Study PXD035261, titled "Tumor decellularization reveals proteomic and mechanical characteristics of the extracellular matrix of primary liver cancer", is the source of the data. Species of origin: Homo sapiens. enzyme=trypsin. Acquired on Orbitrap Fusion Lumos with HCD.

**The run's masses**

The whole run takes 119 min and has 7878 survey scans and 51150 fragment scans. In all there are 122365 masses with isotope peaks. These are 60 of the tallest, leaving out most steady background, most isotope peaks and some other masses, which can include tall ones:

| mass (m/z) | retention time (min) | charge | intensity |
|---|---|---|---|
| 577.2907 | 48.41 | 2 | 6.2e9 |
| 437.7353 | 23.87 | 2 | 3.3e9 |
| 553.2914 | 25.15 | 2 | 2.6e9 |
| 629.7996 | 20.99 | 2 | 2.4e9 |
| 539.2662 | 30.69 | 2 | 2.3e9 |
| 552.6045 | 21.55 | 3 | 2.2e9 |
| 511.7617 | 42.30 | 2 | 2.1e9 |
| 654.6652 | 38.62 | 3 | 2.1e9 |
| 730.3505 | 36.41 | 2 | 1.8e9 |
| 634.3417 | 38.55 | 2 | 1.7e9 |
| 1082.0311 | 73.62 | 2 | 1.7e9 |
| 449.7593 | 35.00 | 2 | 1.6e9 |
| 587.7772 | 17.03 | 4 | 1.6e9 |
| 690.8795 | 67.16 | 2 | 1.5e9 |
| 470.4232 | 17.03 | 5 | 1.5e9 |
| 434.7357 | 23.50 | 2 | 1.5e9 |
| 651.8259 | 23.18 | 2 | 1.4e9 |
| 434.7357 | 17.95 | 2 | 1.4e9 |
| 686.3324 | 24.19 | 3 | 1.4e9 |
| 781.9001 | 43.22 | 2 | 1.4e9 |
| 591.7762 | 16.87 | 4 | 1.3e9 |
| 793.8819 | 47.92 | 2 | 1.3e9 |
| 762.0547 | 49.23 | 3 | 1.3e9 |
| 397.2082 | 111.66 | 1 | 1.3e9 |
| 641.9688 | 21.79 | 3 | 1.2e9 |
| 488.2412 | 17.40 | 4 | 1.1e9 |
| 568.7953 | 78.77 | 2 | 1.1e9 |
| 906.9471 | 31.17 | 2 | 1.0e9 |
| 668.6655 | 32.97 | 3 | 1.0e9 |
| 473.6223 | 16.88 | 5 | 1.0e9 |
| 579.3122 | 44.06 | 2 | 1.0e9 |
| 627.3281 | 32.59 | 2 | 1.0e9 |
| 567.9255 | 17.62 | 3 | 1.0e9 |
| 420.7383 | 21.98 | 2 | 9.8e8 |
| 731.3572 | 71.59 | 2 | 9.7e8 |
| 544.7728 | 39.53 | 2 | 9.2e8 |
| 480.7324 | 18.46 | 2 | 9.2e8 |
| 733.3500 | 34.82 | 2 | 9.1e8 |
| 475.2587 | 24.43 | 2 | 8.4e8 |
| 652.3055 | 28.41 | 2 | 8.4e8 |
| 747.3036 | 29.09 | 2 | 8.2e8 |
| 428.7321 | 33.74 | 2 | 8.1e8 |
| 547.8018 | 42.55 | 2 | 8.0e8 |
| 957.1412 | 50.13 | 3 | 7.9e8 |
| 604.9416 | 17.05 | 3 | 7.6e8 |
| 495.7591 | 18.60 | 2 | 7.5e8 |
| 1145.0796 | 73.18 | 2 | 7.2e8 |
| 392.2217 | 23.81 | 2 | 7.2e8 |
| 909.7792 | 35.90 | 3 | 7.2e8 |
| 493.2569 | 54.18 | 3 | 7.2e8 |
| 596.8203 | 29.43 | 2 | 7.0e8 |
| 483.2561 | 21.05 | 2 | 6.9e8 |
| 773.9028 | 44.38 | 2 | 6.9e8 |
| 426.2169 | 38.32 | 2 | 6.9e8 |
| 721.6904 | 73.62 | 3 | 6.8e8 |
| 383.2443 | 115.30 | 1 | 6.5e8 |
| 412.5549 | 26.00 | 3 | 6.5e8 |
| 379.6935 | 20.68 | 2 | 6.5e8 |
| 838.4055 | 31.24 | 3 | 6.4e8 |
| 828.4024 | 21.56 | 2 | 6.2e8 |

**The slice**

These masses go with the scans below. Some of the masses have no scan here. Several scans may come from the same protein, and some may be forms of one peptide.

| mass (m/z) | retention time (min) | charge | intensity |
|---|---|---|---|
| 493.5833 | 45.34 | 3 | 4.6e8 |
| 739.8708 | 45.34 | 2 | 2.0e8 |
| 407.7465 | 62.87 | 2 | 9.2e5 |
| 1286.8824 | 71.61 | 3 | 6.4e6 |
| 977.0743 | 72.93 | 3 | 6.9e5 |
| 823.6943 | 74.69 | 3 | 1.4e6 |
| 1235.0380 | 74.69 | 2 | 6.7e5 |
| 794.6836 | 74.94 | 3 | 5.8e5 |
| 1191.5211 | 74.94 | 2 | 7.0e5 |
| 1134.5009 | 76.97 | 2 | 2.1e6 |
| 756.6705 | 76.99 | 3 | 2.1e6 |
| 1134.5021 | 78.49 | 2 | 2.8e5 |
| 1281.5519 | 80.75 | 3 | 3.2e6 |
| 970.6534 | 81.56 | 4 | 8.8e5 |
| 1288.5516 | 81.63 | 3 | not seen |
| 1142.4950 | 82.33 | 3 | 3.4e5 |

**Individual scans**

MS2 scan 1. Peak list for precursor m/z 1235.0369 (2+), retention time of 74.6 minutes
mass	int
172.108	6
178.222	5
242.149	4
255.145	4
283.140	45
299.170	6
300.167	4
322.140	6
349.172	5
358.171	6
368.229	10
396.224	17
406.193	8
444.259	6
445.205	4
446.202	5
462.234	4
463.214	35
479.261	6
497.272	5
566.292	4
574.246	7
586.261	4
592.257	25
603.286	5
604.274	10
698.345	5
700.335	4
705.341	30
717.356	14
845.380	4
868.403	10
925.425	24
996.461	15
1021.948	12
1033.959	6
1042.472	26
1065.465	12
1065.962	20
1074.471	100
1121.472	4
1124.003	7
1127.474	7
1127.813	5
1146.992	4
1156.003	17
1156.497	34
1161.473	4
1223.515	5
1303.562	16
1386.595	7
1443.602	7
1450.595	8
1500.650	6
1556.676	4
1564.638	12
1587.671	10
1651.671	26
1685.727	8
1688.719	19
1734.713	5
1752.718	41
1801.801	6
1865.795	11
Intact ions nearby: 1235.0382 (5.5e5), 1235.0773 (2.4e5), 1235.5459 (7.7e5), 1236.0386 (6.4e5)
Likeliest peptide: SAYPGQITSNM[Oxidation]FC[Carbamidomethyl]AGYLEGGKDS
Confidence: 99%
From: Serine protease 1 (PRSS1, P00760, Bos taurus), a common contaminant
Peaks accounted for:
349.172: y3
406.193: y4
463.214: y5
592.257: y6
705.341: y7
868.403: y8
925.425: y9
996.461: y10
1156.497: y11
1303.562: y12
1450.595: y13
1564.638: y14
1651.671: y15
1752.718: y16
1865.795: y17
1074.471: y20²⁺
1156.003: y21²⁺
322.140: b3
604.274: b6
717.356: b7
445.205: y5-H2O
574.246: y6-H2O
1386.595: y13-CH4SO
1500.650: y14-CH4SO
1587.671: y15-CH4SO
1688.719: y16-CH4SO
1734.713: y16-H2O
1801.801: y17-CH4SO
1042.472: y20-CH4SO²⁺
1065.465: y20-H2O²⁺
1065.962: y20-NH3²⁺
1124.003: y21-CH4SO²⁺
1146.992: y21-H2O²⁺
586.261: b6-H2O
700.335: b7-NH3
242.149: int(QI)
283.140: int(PGQ)
299.170: int(GQI)
358.171: int(GGKD)
396.224: int(PGQI)
446.202: int(YPGQ)
497.272: int(PGQIT)

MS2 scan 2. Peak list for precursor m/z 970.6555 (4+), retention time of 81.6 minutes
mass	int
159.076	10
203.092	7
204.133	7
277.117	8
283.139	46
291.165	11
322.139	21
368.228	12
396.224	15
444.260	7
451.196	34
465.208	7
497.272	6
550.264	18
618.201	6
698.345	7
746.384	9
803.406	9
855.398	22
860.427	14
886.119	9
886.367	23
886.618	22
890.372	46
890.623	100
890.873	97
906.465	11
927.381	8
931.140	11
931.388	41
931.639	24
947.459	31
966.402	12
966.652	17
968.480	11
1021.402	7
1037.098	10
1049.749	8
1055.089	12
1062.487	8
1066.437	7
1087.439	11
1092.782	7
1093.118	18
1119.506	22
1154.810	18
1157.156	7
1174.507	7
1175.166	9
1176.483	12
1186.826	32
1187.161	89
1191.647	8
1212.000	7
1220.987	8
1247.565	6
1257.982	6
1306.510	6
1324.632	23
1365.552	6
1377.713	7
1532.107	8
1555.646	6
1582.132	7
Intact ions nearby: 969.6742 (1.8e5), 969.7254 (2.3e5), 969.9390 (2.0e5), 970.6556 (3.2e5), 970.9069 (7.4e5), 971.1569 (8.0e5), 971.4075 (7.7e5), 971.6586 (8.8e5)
Likeliest peptide: SAYPGQITSNMFC[Carbamidomethyl]AGYLEGGKDSC[Carbamidomethyl]QGDSGGPVVC[Carbamidomethyl]SGK with a calcium ion in place of two protons (+37.947 Da) (unlocalised)
Confidence: 90%
From: Serine protease 1 (PRSS1, P00760, Bos taurus), a common contaminant
Peaks accounted for:
204.133: y2
291.165: y3
451.196: y4
550.264: y5
746.384: y7
803.406: y8
860.427: y9
947.459: y10
1062.487: y11
1119.506: y12
1247.565: y13
1066.437: y21²⁺
1176.483: y23²⁺
1212.000: y24²⁺
1365.552: y26²⁺
1021.402: y29³⁺
1582.132: y30²⁺
1055.089: y30³⁺
1092.782: y31³⁺
1186.826: y34³⁺
890.372: y34⁴⁺
931.140: y35⁴⁺
159.076: b2
322.139: b3
966.402: precursor-NH3⁴⁺
283.139: int(PGQ)
396.224: int(PGQI)
497.272: int(PGQIT)
890.623: y34⁴⁺+i
890.873: y34⁴⁺+2i
931.388: y35⁴⁺+i
931.639: y35⁴⁺+2i
966.652: precursor-NH3⁴⁺+i
1093.118: y31³⁺+i
1187.161: y34³⁺+i

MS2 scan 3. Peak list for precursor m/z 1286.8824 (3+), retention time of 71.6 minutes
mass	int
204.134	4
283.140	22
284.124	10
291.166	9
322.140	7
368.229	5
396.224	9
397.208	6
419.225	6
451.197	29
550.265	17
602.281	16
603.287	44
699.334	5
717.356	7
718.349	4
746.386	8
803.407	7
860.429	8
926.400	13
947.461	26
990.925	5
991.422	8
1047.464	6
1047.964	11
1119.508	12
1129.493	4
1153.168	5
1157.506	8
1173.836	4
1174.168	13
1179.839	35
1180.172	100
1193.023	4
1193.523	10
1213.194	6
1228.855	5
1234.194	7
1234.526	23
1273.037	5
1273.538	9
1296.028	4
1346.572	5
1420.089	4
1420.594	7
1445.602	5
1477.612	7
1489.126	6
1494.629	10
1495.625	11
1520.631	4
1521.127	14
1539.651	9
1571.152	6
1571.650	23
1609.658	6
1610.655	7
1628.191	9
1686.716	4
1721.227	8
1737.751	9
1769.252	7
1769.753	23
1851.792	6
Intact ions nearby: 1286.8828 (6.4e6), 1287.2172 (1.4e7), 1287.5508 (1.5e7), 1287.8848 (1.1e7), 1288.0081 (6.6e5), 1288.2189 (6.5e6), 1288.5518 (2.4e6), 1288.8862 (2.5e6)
Relative to scan 1, this peptide measures about 1389.57 Da heavier. Shared peaks include scan 1's b3 and b7. Moved by the same mass, divided by the ion's charge: scan 1's y20²⁺ to 1769.252 (y34²⁺ here).
Likeliest peptide: SAYPGQITSN[Deamidated]M[Oxidation]FC[Carbamidomethyl]AGYLEGGKDSC[Carbamidomethyl]QGDSGGPVVC[Carbamidomethyl]SGK
Confidence: 98%
From: Serine protease 1 (PRSS1, P00760, Bos taurus), a common contaminant
Peaks accounted for:
204.134: y2
291.166: y3
451.197: y4
550.265: y5
746.386: y7
803.407: y8
860.429: y9
947.461: y10
1119.508: y12
1494.629: y15
1609.658: y16
1737.751: y17
1851.792: y19
926.400: y19²⁺
990.925: y20²⁺
1047.464: y21²⁺
1157.506: y23²⁺
1193.023: y24²⁺
1273.037: y25²⁺
1346.572: y26²⁺
1420.089: y27²⁺
1477.612: y28²⁺
1521.127: y29²⁺
1571.650: y30²⁺
1628.191: y31²⁺
1769.252: y34²⁺
1179.839: y34³⁺
1234.194: y35³⁺
322.140: b3
717.356: b7
1445.602: y28-CH4SO²⁺
1489.126: y29-CH4SO²⁺
1539.651: y30-CH4SO²⁺
283.140: int(PGQ)
396.224: int(PGQI)
991.422: y20²⁺+i
1047.964: y21²⁺+i
1180.172: y34³⁺+i
1193.523: y24²⁺+i
1234.526: y35³⁺+i
1273.538: y25²⁺+i
1420.594: y27²⁺+i
1495.625: y15+i
1610.655: y16+i
1769.753: y34²⁺+i

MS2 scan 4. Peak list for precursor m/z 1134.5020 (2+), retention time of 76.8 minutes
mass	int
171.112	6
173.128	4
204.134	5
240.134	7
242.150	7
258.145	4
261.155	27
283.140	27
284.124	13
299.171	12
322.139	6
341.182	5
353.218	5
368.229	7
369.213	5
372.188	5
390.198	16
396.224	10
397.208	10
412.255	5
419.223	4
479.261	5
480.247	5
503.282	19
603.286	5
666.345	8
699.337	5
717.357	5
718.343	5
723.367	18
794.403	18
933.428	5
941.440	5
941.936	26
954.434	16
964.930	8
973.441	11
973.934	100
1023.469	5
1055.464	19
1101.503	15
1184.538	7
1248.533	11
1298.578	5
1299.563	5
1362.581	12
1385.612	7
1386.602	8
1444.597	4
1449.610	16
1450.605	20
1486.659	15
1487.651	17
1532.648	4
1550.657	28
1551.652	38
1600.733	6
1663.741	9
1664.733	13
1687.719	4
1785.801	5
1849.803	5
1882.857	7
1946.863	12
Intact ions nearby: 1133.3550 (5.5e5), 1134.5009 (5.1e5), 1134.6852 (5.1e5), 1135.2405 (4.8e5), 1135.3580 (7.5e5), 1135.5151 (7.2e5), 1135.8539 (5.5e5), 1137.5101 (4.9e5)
Against scan 3, the neutral mass is about 1590.64 Da lighter. Shared peaks include scan 3's b3 and y2. Moved by the same mass, divided by the ion's charge: scan 3's y19 to 261.155 (y3 here), y34²⁺ to 973.934 (y18²⁺ here).
Likeliest peptide: SAYPGQ[Deamidated]ITSNM[Oxidation]FC[Carbamidomethyl]AGYLEGGK
Confidence: 85%
Could also be: none of these (prob. 15%)
From: Serine protease 1 (PRSS1, P00760, Bos taurus), a common contaminant
Peaks accounted for:
204.134: y2
261.155: y3
390.198: y4
503.282: y5
666.345: y6
723.367: y7
794.403: y8
954.434: y9
1101.503: y10
1248.533: y11
1362.581: y12
1449.610: y13
1550.657: y14
1663.741: y15
1849.803: y17
1946.863: y18
973.934: y18²⁺
1055.464: y19²⁺
322.139: b3
718.343: b7
372.188: y4-H2O
1184.538: y11-CH4SO
1298.578: y12-CH4SO
1385.612: y13-CH4SO
1486.659: y14-CH4SO
1532.648: y14-H2O
1785.801: y17-CH4SO
1882.857: y18-CH4SO
941.936: y18-CH4SO²⁺
964.930: y18-H2O²⁺
1023.469: y19-CH4SO²⁺
284.124: int(PGQ[Deamidated])
397.208: int(PGQ[Deamidated]I)
1450.605: y13+i
1487.651: y14-CH4SO+i
1551.652: y14+i
1664.733: y15+i

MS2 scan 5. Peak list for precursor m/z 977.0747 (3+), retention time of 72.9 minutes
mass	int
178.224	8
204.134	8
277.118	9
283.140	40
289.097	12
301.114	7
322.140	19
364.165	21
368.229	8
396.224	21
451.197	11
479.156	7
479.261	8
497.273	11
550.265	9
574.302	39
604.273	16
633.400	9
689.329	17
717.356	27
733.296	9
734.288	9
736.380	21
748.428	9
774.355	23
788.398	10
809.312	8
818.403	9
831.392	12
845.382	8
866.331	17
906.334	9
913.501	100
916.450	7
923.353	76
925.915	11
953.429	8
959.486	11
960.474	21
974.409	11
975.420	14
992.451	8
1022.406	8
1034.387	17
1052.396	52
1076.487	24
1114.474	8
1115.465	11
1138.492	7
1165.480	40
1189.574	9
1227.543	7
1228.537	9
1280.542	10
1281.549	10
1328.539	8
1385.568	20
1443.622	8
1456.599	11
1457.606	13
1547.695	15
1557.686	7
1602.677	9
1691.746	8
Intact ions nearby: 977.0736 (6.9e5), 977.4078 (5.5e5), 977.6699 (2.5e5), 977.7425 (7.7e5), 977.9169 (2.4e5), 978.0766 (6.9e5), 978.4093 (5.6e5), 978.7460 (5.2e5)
Relative to scan 1, this peptide measures about 460.14 Da heavier. Recurring here: scan 1's b3, b6 and b7. Moved by the same mass: that scan's y3 to 809.312 (y7 here), y4 to 866.331 (y8 here), y5 to 923.353 (y9 here), y6 to 1052.396 (y10 here), y7 to 1165.480 (y11 here).
Likeliest peptide: SAYPGQITSNM[Oxidation]FC[Carbamidomethyl]AGYLEGGKDSC[Carbamidomethyl]QGD
Confidence: 99%
From: Serine protease 1 (PRSS1, P00760, Bos taurus), a common contaminant
Peaks accounted for:
479.156: y4
809.312: y7
866.331: y8
923.353: y9
1052.396: y10
1165.480: y11
1328.539: y12
1385.568: y13
1456.599: y14
322.140: b3
604.273: b6
717.356: b7
818.403: b8
301.114: y3-H2O
906.334: y9-NH3
1034.387: y10-H2O
283.140: int(PGQ)
289.097: int(C[Carbamidomethyl]AG)
396.224: int(PGQI)
497.273: int(PGQIT)
1457.606: y14+i

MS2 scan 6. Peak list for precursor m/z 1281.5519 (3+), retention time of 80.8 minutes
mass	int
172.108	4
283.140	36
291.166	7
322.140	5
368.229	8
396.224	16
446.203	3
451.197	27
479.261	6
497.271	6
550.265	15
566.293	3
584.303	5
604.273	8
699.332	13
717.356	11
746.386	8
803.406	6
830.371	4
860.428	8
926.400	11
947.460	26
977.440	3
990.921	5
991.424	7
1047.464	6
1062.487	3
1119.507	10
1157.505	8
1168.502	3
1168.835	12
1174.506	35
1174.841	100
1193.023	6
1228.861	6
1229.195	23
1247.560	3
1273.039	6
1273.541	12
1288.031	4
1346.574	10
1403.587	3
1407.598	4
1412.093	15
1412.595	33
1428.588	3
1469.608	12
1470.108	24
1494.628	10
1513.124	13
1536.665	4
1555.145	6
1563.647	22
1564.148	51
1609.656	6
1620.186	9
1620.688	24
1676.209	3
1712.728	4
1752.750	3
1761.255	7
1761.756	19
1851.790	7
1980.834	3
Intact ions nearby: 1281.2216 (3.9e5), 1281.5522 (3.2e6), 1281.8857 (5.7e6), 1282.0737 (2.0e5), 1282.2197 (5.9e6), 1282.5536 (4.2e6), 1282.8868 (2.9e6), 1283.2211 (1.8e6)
Compared with scan 3, this peptide measures about 15.99 Da lighter. Shared peaks include that scan's y19, y19²⁺, y20²⁺, y21²⁺, y23²⁺, y24²⁺, y25²⁺ and y26²⁺. Shifted by that mass, divided by the ion's charge: that scan's y27²⁺ to 1412.093, y28²⁺ to 1469.608, y29²⁺ to 1513.124, y30²⁺ to 1563.647, y31²⁺ to 1620.186.
Likeliest peptide: SAYPGQITSN[Deamidated]MFC[Carbamidomethyl]AGYLEGGKDSC[Carbamidomethyl]QGDSGGPVVC[Carbamidomethyl]SGK
Confidence: 98%
From: Serine protease 1 (PRSS1, P00760, Bos taurus), a common contaminant
Peaks accounted for:
291.166: y3
451.197: y4
550.265: y5
746.386: y7
803.406: y8
860.428: y9
947.460: y10
1062.487: y11
1119.507: y12
1247.560: y13
1407.598: y14
1494.628: y15
1609.656: y16
1851.790: y19
926.400: y19²⁺
1980.834: y20
990.921: y20²⁺
1047.464: y21²⁺
1157.505: y23²⁺
1193.023: y24²⁺
1273.039: y25²⁺
1346.574: y26²⁺
1412.093: y27²⁺
1469.608: y28²⁺
1513.124: y29²⁺
1563.647: y30²⁺
1620.186: y31²⁺
1712.728: y33²⁺
1761.255: y34²⁺
1174.506: y34³⁺
1228.861: y35³⁺
322.140: b3
604.273: b6
717.356: b7
1403.587: y27-NH3²⁺
1555.145: y30-NH3²⁺
1752.750: y34-NH3²⁺
283.140: int(PGQ)
396.224: int(PGQI)
446.203: int(YPGQ)
497.271: int(PGQIT)
584.303: int(PGQITS)
991.424: y20²⁺+i
1174.841: y34³⁺+i
1229.195: y35³⁺+i
1273.541: y25²⁺+i
1412.595: y27²⁺+i
1470.108: y28²⁺+i
1564.148: y30²⁺+i
1620.688: y31²⁺+i
1761.756: y34²⁺+i

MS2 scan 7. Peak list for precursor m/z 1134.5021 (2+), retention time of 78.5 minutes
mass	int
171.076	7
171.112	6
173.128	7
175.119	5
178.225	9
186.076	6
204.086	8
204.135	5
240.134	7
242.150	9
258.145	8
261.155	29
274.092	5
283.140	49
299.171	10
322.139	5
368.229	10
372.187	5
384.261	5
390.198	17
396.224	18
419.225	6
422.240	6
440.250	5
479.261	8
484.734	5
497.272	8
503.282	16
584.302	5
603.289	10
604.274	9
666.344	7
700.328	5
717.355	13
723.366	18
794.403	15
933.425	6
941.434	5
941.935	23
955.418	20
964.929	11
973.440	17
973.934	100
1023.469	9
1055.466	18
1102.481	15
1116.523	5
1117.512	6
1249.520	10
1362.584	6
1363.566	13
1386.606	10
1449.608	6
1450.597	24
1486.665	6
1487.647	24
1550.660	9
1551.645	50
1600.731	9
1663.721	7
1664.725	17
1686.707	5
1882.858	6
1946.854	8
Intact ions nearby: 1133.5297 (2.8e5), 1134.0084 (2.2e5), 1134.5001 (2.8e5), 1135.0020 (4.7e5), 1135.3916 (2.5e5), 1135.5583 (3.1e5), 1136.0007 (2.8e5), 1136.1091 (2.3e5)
Likeliest peptide: no reliable match

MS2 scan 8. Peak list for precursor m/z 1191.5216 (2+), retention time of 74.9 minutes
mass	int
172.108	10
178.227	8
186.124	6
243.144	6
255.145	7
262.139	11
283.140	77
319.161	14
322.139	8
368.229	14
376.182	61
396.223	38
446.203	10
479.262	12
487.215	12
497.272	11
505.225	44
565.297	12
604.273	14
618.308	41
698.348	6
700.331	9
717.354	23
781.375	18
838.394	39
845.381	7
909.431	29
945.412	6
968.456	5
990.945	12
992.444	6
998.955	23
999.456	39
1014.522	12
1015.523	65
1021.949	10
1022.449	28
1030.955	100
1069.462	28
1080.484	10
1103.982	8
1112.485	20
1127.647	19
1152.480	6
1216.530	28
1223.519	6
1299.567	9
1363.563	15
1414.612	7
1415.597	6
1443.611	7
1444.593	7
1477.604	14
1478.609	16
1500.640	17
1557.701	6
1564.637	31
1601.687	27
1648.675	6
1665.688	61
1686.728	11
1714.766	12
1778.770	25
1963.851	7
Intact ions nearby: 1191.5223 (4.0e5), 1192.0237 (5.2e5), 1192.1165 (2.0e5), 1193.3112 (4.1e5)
Compared with scan 1, this peptide measures about 87.03 Da lighter. The peaks in common include that scan's b3, b6 and b7. Moved by the same mass: scan 1's y3 to 262.139 (y2 here), y4 to 319.161 (y3 here), y5 to 376.182 (y4 here), y6 to 505.225 (y5 here), y7 to 618.308 (y6 here).
Likeliest peptide: SAYPGQITSNM[Oxidation]FC[Carbamidomethyl]AGYLEGGKD
Confidence: 99%
From: Serine protease 1 (PRSS1, P00760, Bos taurus), a common contaminant
Peaks accounted for:
262.139: y2
319.161: y3
376.182: y4
505.225: y5
618.308: y6
781.375: y7
838.394: y8
909.431: y9
1069.462: y10
1216.530: y11
1363.563: y12
1477.604: y13
1564.637: y14
1665.688: y15
1778.770: y16
1963.851: y18
1030.955: y19²⁺
1112.485: y20²⁺
322.139: b3
604.273: b6
717.354: b7
487.215: y5-H2O
1299.567: y12-CH4SO
1500.640: y14-CH4SO
1601.687: y15-CH4SO
1714.766: y16-CH4SO
945.412: y17-NH3²⁺
998.955: y19-CH4SO²⁺
1021.949: y19-H2O²⁺
1022.449: y19-NH3²⁺
1080.484: y20-CH4SO²⁺
1103.982: y20-NH3²⁺
700.331: b7-NH3
186.124: int(GK)
243.144: int(GGK)
283.140: int(PGQ)
396.223: int(PGQI)
446.203: int(YPGQ)
497.272: int(PGQIT)
999.456: y19-CH4SO²⁺+i
1478.609: y13+i

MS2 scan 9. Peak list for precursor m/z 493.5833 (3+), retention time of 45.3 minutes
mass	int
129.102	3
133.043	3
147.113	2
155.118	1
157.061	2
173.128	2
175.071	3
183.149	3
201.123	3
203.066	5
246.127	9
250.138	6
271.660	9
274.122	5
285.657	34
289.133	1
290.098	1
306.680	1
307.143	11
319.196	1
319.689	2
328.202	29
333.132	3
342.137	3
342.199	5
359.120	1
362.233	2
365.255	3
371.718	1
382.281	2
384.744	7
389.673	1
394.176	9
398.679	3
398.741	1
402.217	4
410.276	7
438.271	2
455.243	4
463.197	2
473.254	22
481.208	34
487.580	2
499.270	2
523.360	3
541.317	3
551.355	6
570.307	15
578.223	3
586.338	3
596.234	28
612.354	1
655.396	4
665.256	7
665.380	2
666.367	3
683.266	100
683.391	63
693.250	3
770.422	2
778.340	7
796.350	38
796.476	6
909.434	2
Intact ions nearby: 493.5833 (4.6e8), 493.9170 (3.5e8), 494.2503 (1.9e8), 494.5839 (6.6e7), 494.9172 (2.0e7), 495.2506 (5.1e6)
Likeliest peptide: C[Carbamidomethyl]LKAPILSDSSC[Carbamidomethyl]K
Confidence: 99%
From: Serine protease 1 (PRSS1, P00760, Bos taurus), a common contaminant
Peaks accounted for:
147.113: y1
307.143: y2
394.176: y3
481.208: y4
596.234: y5
683.266: y6
342.137: y6²⁺
796.350: y7
398.679: y7²⁺
909.434: y8
274.122: b2
402.217: b3
473.254: b4
570.307: b5
285.657: b5²⁺
683.391: b6
342.199: b6²⁺
796.476: b7
398.741: b7²⁺
129.102: y1-H2O
289.133: y2-H2O
463.197: y4-H2O
578.223: y5-H2O
665.256: y6-H2O
333.132: y6-H2O²⁺
778.340: y7-H2O
389.673: y7-H2O²⁺
455.243: b4-H2O
665.380: b6-H2O
666.367: b6-NH3
133.043: a1
246.127: a2
655.396: a6
487.580: precursor-H2O³⁺
157.061: int(SS-H2O)
173.128: int(LS-CO)
175.071: int(SS)
201.123: int(LS)
203.066: int(SD)
290.098: int(SDS)
410.276: int(LKAP)

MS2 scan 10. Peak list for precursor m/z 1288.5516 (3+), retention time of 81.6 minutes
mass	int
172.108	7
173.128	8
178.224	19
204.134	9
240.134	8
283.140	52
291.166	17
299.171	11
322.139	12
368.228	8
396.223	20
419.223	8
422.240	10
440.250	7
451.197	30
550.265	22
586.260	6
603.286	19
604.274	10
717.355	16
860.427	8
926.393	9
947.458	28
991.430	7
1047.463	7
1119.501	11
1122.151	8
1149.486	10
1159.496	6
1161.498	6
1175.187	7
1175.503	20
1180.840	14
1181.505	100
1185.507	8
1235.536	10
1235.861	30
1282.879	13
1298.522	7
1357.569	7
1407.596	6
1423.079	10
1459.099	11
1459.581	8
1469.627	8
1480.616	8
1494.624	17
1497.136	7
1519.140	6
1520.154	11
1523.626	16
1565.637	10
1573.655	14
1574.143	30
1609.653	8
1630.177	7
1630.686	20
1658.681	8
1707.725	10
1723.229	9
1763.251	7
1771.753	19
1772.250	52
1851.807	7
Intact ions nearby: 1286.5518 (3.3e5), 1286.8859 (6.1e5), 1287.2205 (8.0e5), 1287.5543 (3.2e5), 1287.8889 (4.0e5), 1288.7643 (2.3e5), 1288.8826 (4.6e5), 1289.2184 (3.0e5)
Compared with scan 2, the neutral mass is about 15.96 Da lighter. Shared peaks include scan 2's b3, y2, y3, y4, y5, y9, y10 and y12. Moved by the same mass, divided by the ion's charge: scan 2's y26²⁺ to 1357.569, y30²⁺ to 1574.143, y34³⁺ to 1181.505.
Likeliest peptide: SAYPGQITSNMFC[Carbamidomethyl]AGYLEGGKDSC[Carbamidomethyl]QGDSGGPVVC[Carbamidomethyl]SGK with a sodium ion in place of a proton (+21.982 Da); the site is not settled
Confidence: 90%
From: Serine protease 1 (PRSS1, P00760, Bos taurus), a common contaminant
Peaks accounted for:
204.134: y2
291.166: y3
451.197: y4
550.265: y5
860.427: y9
947.458: y10
1119.501: y12
1407.596: y14
1494.624: y15
1609.653: y16
1851.807: y19
926.393: y19²⁺
1357.569: y26²⁺
1423.079: y27²⁺
1523.626: y29²⁺
1574.143: y30²⁺
1630.686: y31²⁺
1723.229: y33²⁺
1771.753: y34²⁺
1181.505: y34³⁺
1235.861: y35³⁺
322.139: b3
604.274: b6
717.355: b7
1185.507: b22²⁺
1459.099: b27²⁺
1159.496: y23-H2O²⁺
1565.637: y30-NH3²⁺
1763.251: y34-NH3²⁺
586.260: b6-H2O
1282.879: precursor-NH3³⁺
283.140: int(PGQ)
299.171: int(GQI)
396.223: int(PGQI)
1772.250: y34²⁺+i

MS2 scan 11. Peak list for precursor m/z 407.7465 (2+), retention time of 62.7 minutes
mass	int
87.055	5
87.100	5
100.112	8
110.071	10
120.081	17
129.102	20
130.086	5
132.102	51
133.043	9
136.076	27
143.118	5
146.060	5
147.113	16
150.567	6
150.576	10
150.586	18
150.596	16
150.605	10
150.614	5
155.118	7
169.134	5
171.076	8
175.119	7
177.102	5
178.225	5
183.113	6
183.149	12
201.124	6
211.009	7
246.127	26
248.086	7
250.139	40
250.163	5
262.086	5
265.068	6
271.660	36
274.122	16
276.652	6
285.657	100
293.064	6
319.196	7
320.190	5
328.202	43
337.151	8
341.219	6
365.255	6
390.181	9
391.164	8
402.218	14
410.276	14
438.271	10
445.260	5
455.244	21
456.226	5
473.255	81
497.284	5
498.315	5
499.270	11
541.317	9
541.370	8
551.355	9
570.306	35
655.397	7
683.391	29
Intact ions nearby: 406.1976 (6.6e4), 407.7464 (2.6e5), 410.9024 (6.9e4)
Against scan 9, this peptide measures about 664.25 Da lighter. Recurring here: that scan's b2, b3, b4, b5, b5²⁺ and b6. Shifted by that mass: scan 9's y7 to 132.102 (y1 here).
Likeliest peptide: C[Carbamidomethyl]LKAPIL
Confidence: 90%
From: Serine protease 1 (PRSS1, P00760, Bos taurus), a common contaminant
Peaks accounted for:
132.102: y1
541.370: y5
274.122: b2
402.218: b3
473.255: b4
570.306: b5
285.657: b5²⁺
683.391: b6
455.244: b4-H2O
456.226: b4-NH3
276.652: b5-H2O²⁺
133.043: a1
246.127: a2
445.260: a4
655.397: a6
410.276: int(LKAP)

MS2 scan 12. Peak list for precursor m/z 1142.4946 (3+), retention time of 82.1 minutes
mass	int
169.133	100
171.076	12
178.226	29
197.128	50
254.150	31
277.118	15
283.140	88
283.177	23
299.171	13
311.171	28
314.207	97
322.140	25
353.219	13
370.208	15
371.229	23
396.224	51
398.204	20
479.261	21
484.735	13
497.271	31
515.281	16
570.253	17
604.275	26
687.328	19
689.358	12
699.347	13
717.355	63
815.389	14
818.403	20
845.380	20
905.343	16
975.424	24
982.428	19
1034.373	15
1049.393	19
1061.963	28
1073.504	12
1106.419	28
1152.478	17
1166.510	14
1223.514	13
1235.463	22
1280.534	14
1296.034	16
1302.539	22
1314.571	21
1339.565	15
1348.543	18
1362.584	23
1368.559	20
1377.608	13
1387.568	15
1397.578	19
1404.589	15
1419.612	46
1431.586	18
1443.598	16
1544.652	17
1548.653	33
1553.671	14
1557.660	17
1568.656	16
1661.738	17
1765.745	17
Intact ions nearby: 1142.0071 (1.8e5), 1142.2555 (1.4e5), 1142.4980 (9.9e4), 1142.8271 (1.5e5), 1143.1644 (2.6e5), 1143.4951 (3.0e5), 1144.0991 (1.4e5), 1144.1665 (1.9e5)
Compared with scan 5, the neutral mass is about 496.26 Da heavier. The peaks in common include that scan's b3, b6, b7 and b8. Shifted by that mass: that scan's y4 to 975.424 (y10 here), y8 to 1362.584 (y14 here), y9 to 1419.612 (y15 here), y10 to 1548.653 (y16 here), y11 to 1661.738 (y17 here).
Likeliest peptide: SAYPGQITSNM[Oxidation]FC[Carbamidomethyl]AGYLEGGKDSC[Carbamidomethyl]QGDSGGPVV
Confidence: 99%
From: Serine protease 1 (PRSS1, P00760, Bos taurus), a common contaminant
Peaks accounted for:
314.207: y3
371.229: y4
515.281: y6
687.328: y8
815.389: y9
975.424: y10
1362.584: y14
1419.612: y15
1548.653: y16
1661.738: y17
322.140: b3
604.275: b6
717.355: b7
818.403: b8
1166.510: b11
1544.652: b14
353.219: y4-H2O
497.271: y6-H2O
1296.034: y25-NH3²⁺
699.347: b7-H2O
689.358: a7
254.150: int(GPV)
283.140: int(PGQ)
299.171: int(GQI)
311.171: int(GGPV)
396.224: int(PGQI)

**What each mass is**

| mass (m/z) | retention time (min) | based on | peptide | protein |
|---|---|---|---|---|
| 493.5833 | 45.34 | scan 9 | C[Carbamidomethyl]LKAPILSDSSC[Carbamidomethyl]K | PRSS1 of Bos taurus, a contaminant |
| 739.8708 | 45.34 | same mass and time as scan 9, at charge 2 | C[Carbamidomethyl]LKAPILSDSSC[Carbamidomethyl]K | PRSS1 of Bos taurus, a contaminant |
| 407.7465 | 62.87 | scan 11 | C[Carbamidomethyl]LKAPIL | PRSS1 of Bos taurus, a contaminant |
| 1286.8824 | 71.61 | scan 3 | SAYPGQITSN[Deamidated]M[Oxidation]FC[Carbamidomethyl]AGYLEGGKDSC[Carbamidomethyl]QGDSGGPVVC[Carbamidomethyl]SGK | PRSS1 of Bos taurus, a contaminant |
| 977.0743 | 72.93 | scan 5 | SAYPGQITSNM[Oxidation]FC[Carbamidomethyl]AGYLEGGKDSC[Carbamidomethyl]QGD | PRSS1 of Bos taurus, a contaminant |
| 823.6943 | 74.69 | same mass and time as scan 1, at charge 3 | SAYPGQITSNM[Oxidation]FC[Carbamidomethyl]AGYLEGGKDS | PRSS1 of Bos taurus, a contaminant |
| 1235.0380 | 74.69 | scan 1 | SAYPGQITSNM[Oxidation]FC[Carbamidomethyl]AGYLEGGKDS | PRSS1 of Bos taurus, a contaminant |
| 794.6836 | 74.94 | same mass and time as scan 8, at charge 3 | SAYPGQITSNM[Oxidation]FC[Carbamidomethyl]AGYLEGGKD | PRSS1 of Bos taurus, a contaminant |
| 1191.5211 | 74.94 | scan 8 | SAYPGQITSNM[Oxidation]FC[Carbamidomethyl]AGYLEGGKD | PRSS1 of Bos taurus, a contaminant |
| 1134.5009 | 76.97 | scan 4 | SAYPGQ[Deamidated]ITSNM[Oxidation]FC[Carbamidomethyl]AGYLEGGK | PRSS1 of Bos taurus, a contaminant |
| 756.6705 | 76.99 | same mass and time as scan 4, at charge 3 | SAYPGQ[Deamidated]ITSNM[Oxidation]FC[Carbamidomethyl]AGYLEGGK | PRSS1 of Bos taurus, a contaminant |
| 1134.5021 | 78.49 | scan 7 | unknown | - |
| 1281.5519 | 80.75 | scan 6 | SAYPGQITSN[Deamidated]MFC[Carbamidomethyl]AGYLEGGKDSC[Carbamidomethyl]QGDSGGPVVC[Carbamidomethyl]SGK | PRSS1 of Bos taurus, a contaminant |
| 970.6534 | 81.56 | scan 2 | SAYPGQITSNMFC[Carbamidomethyl]AGYLEGGKDSC[Carbamidomethyl]QGDSGGPVVC[Carbamidomethyl]SGK with a calcium ion in place of two protons (+37.947 Da) (unlocalised) | PRSS1 of Bos taurus, a contaminant |
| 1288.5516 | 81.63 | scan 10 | SAYPGQITSNMFC[Carbamidomethyl]AGYLEGGKDSC[Carbamidomethyl]QGDSGGPVVC[Carbamidomethyl]SGK, carrying a sodium ion in place of a proton (+21.982 Da) at an undetermined site | PRSS1 of Bos taurus, a contaminant |
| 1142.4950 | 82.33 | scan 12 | SAYPGQITSNM[Oxidation]FC[Carbamidomethyl]AGYLEGGKDSC[Carbamidomethyl]QGDSGGPVV | PRSS1 of Bos taurus, a contaminant |

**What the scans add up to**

- Scans 1, 2, 3, 4, 5, 6, 8, 9, 10, 11 and 12: 8 peptides of Serine protease 1 (PRSS1, P00760, Bos taurus), a common contaminant. These scans cover residues 160-209 of its 246 residues.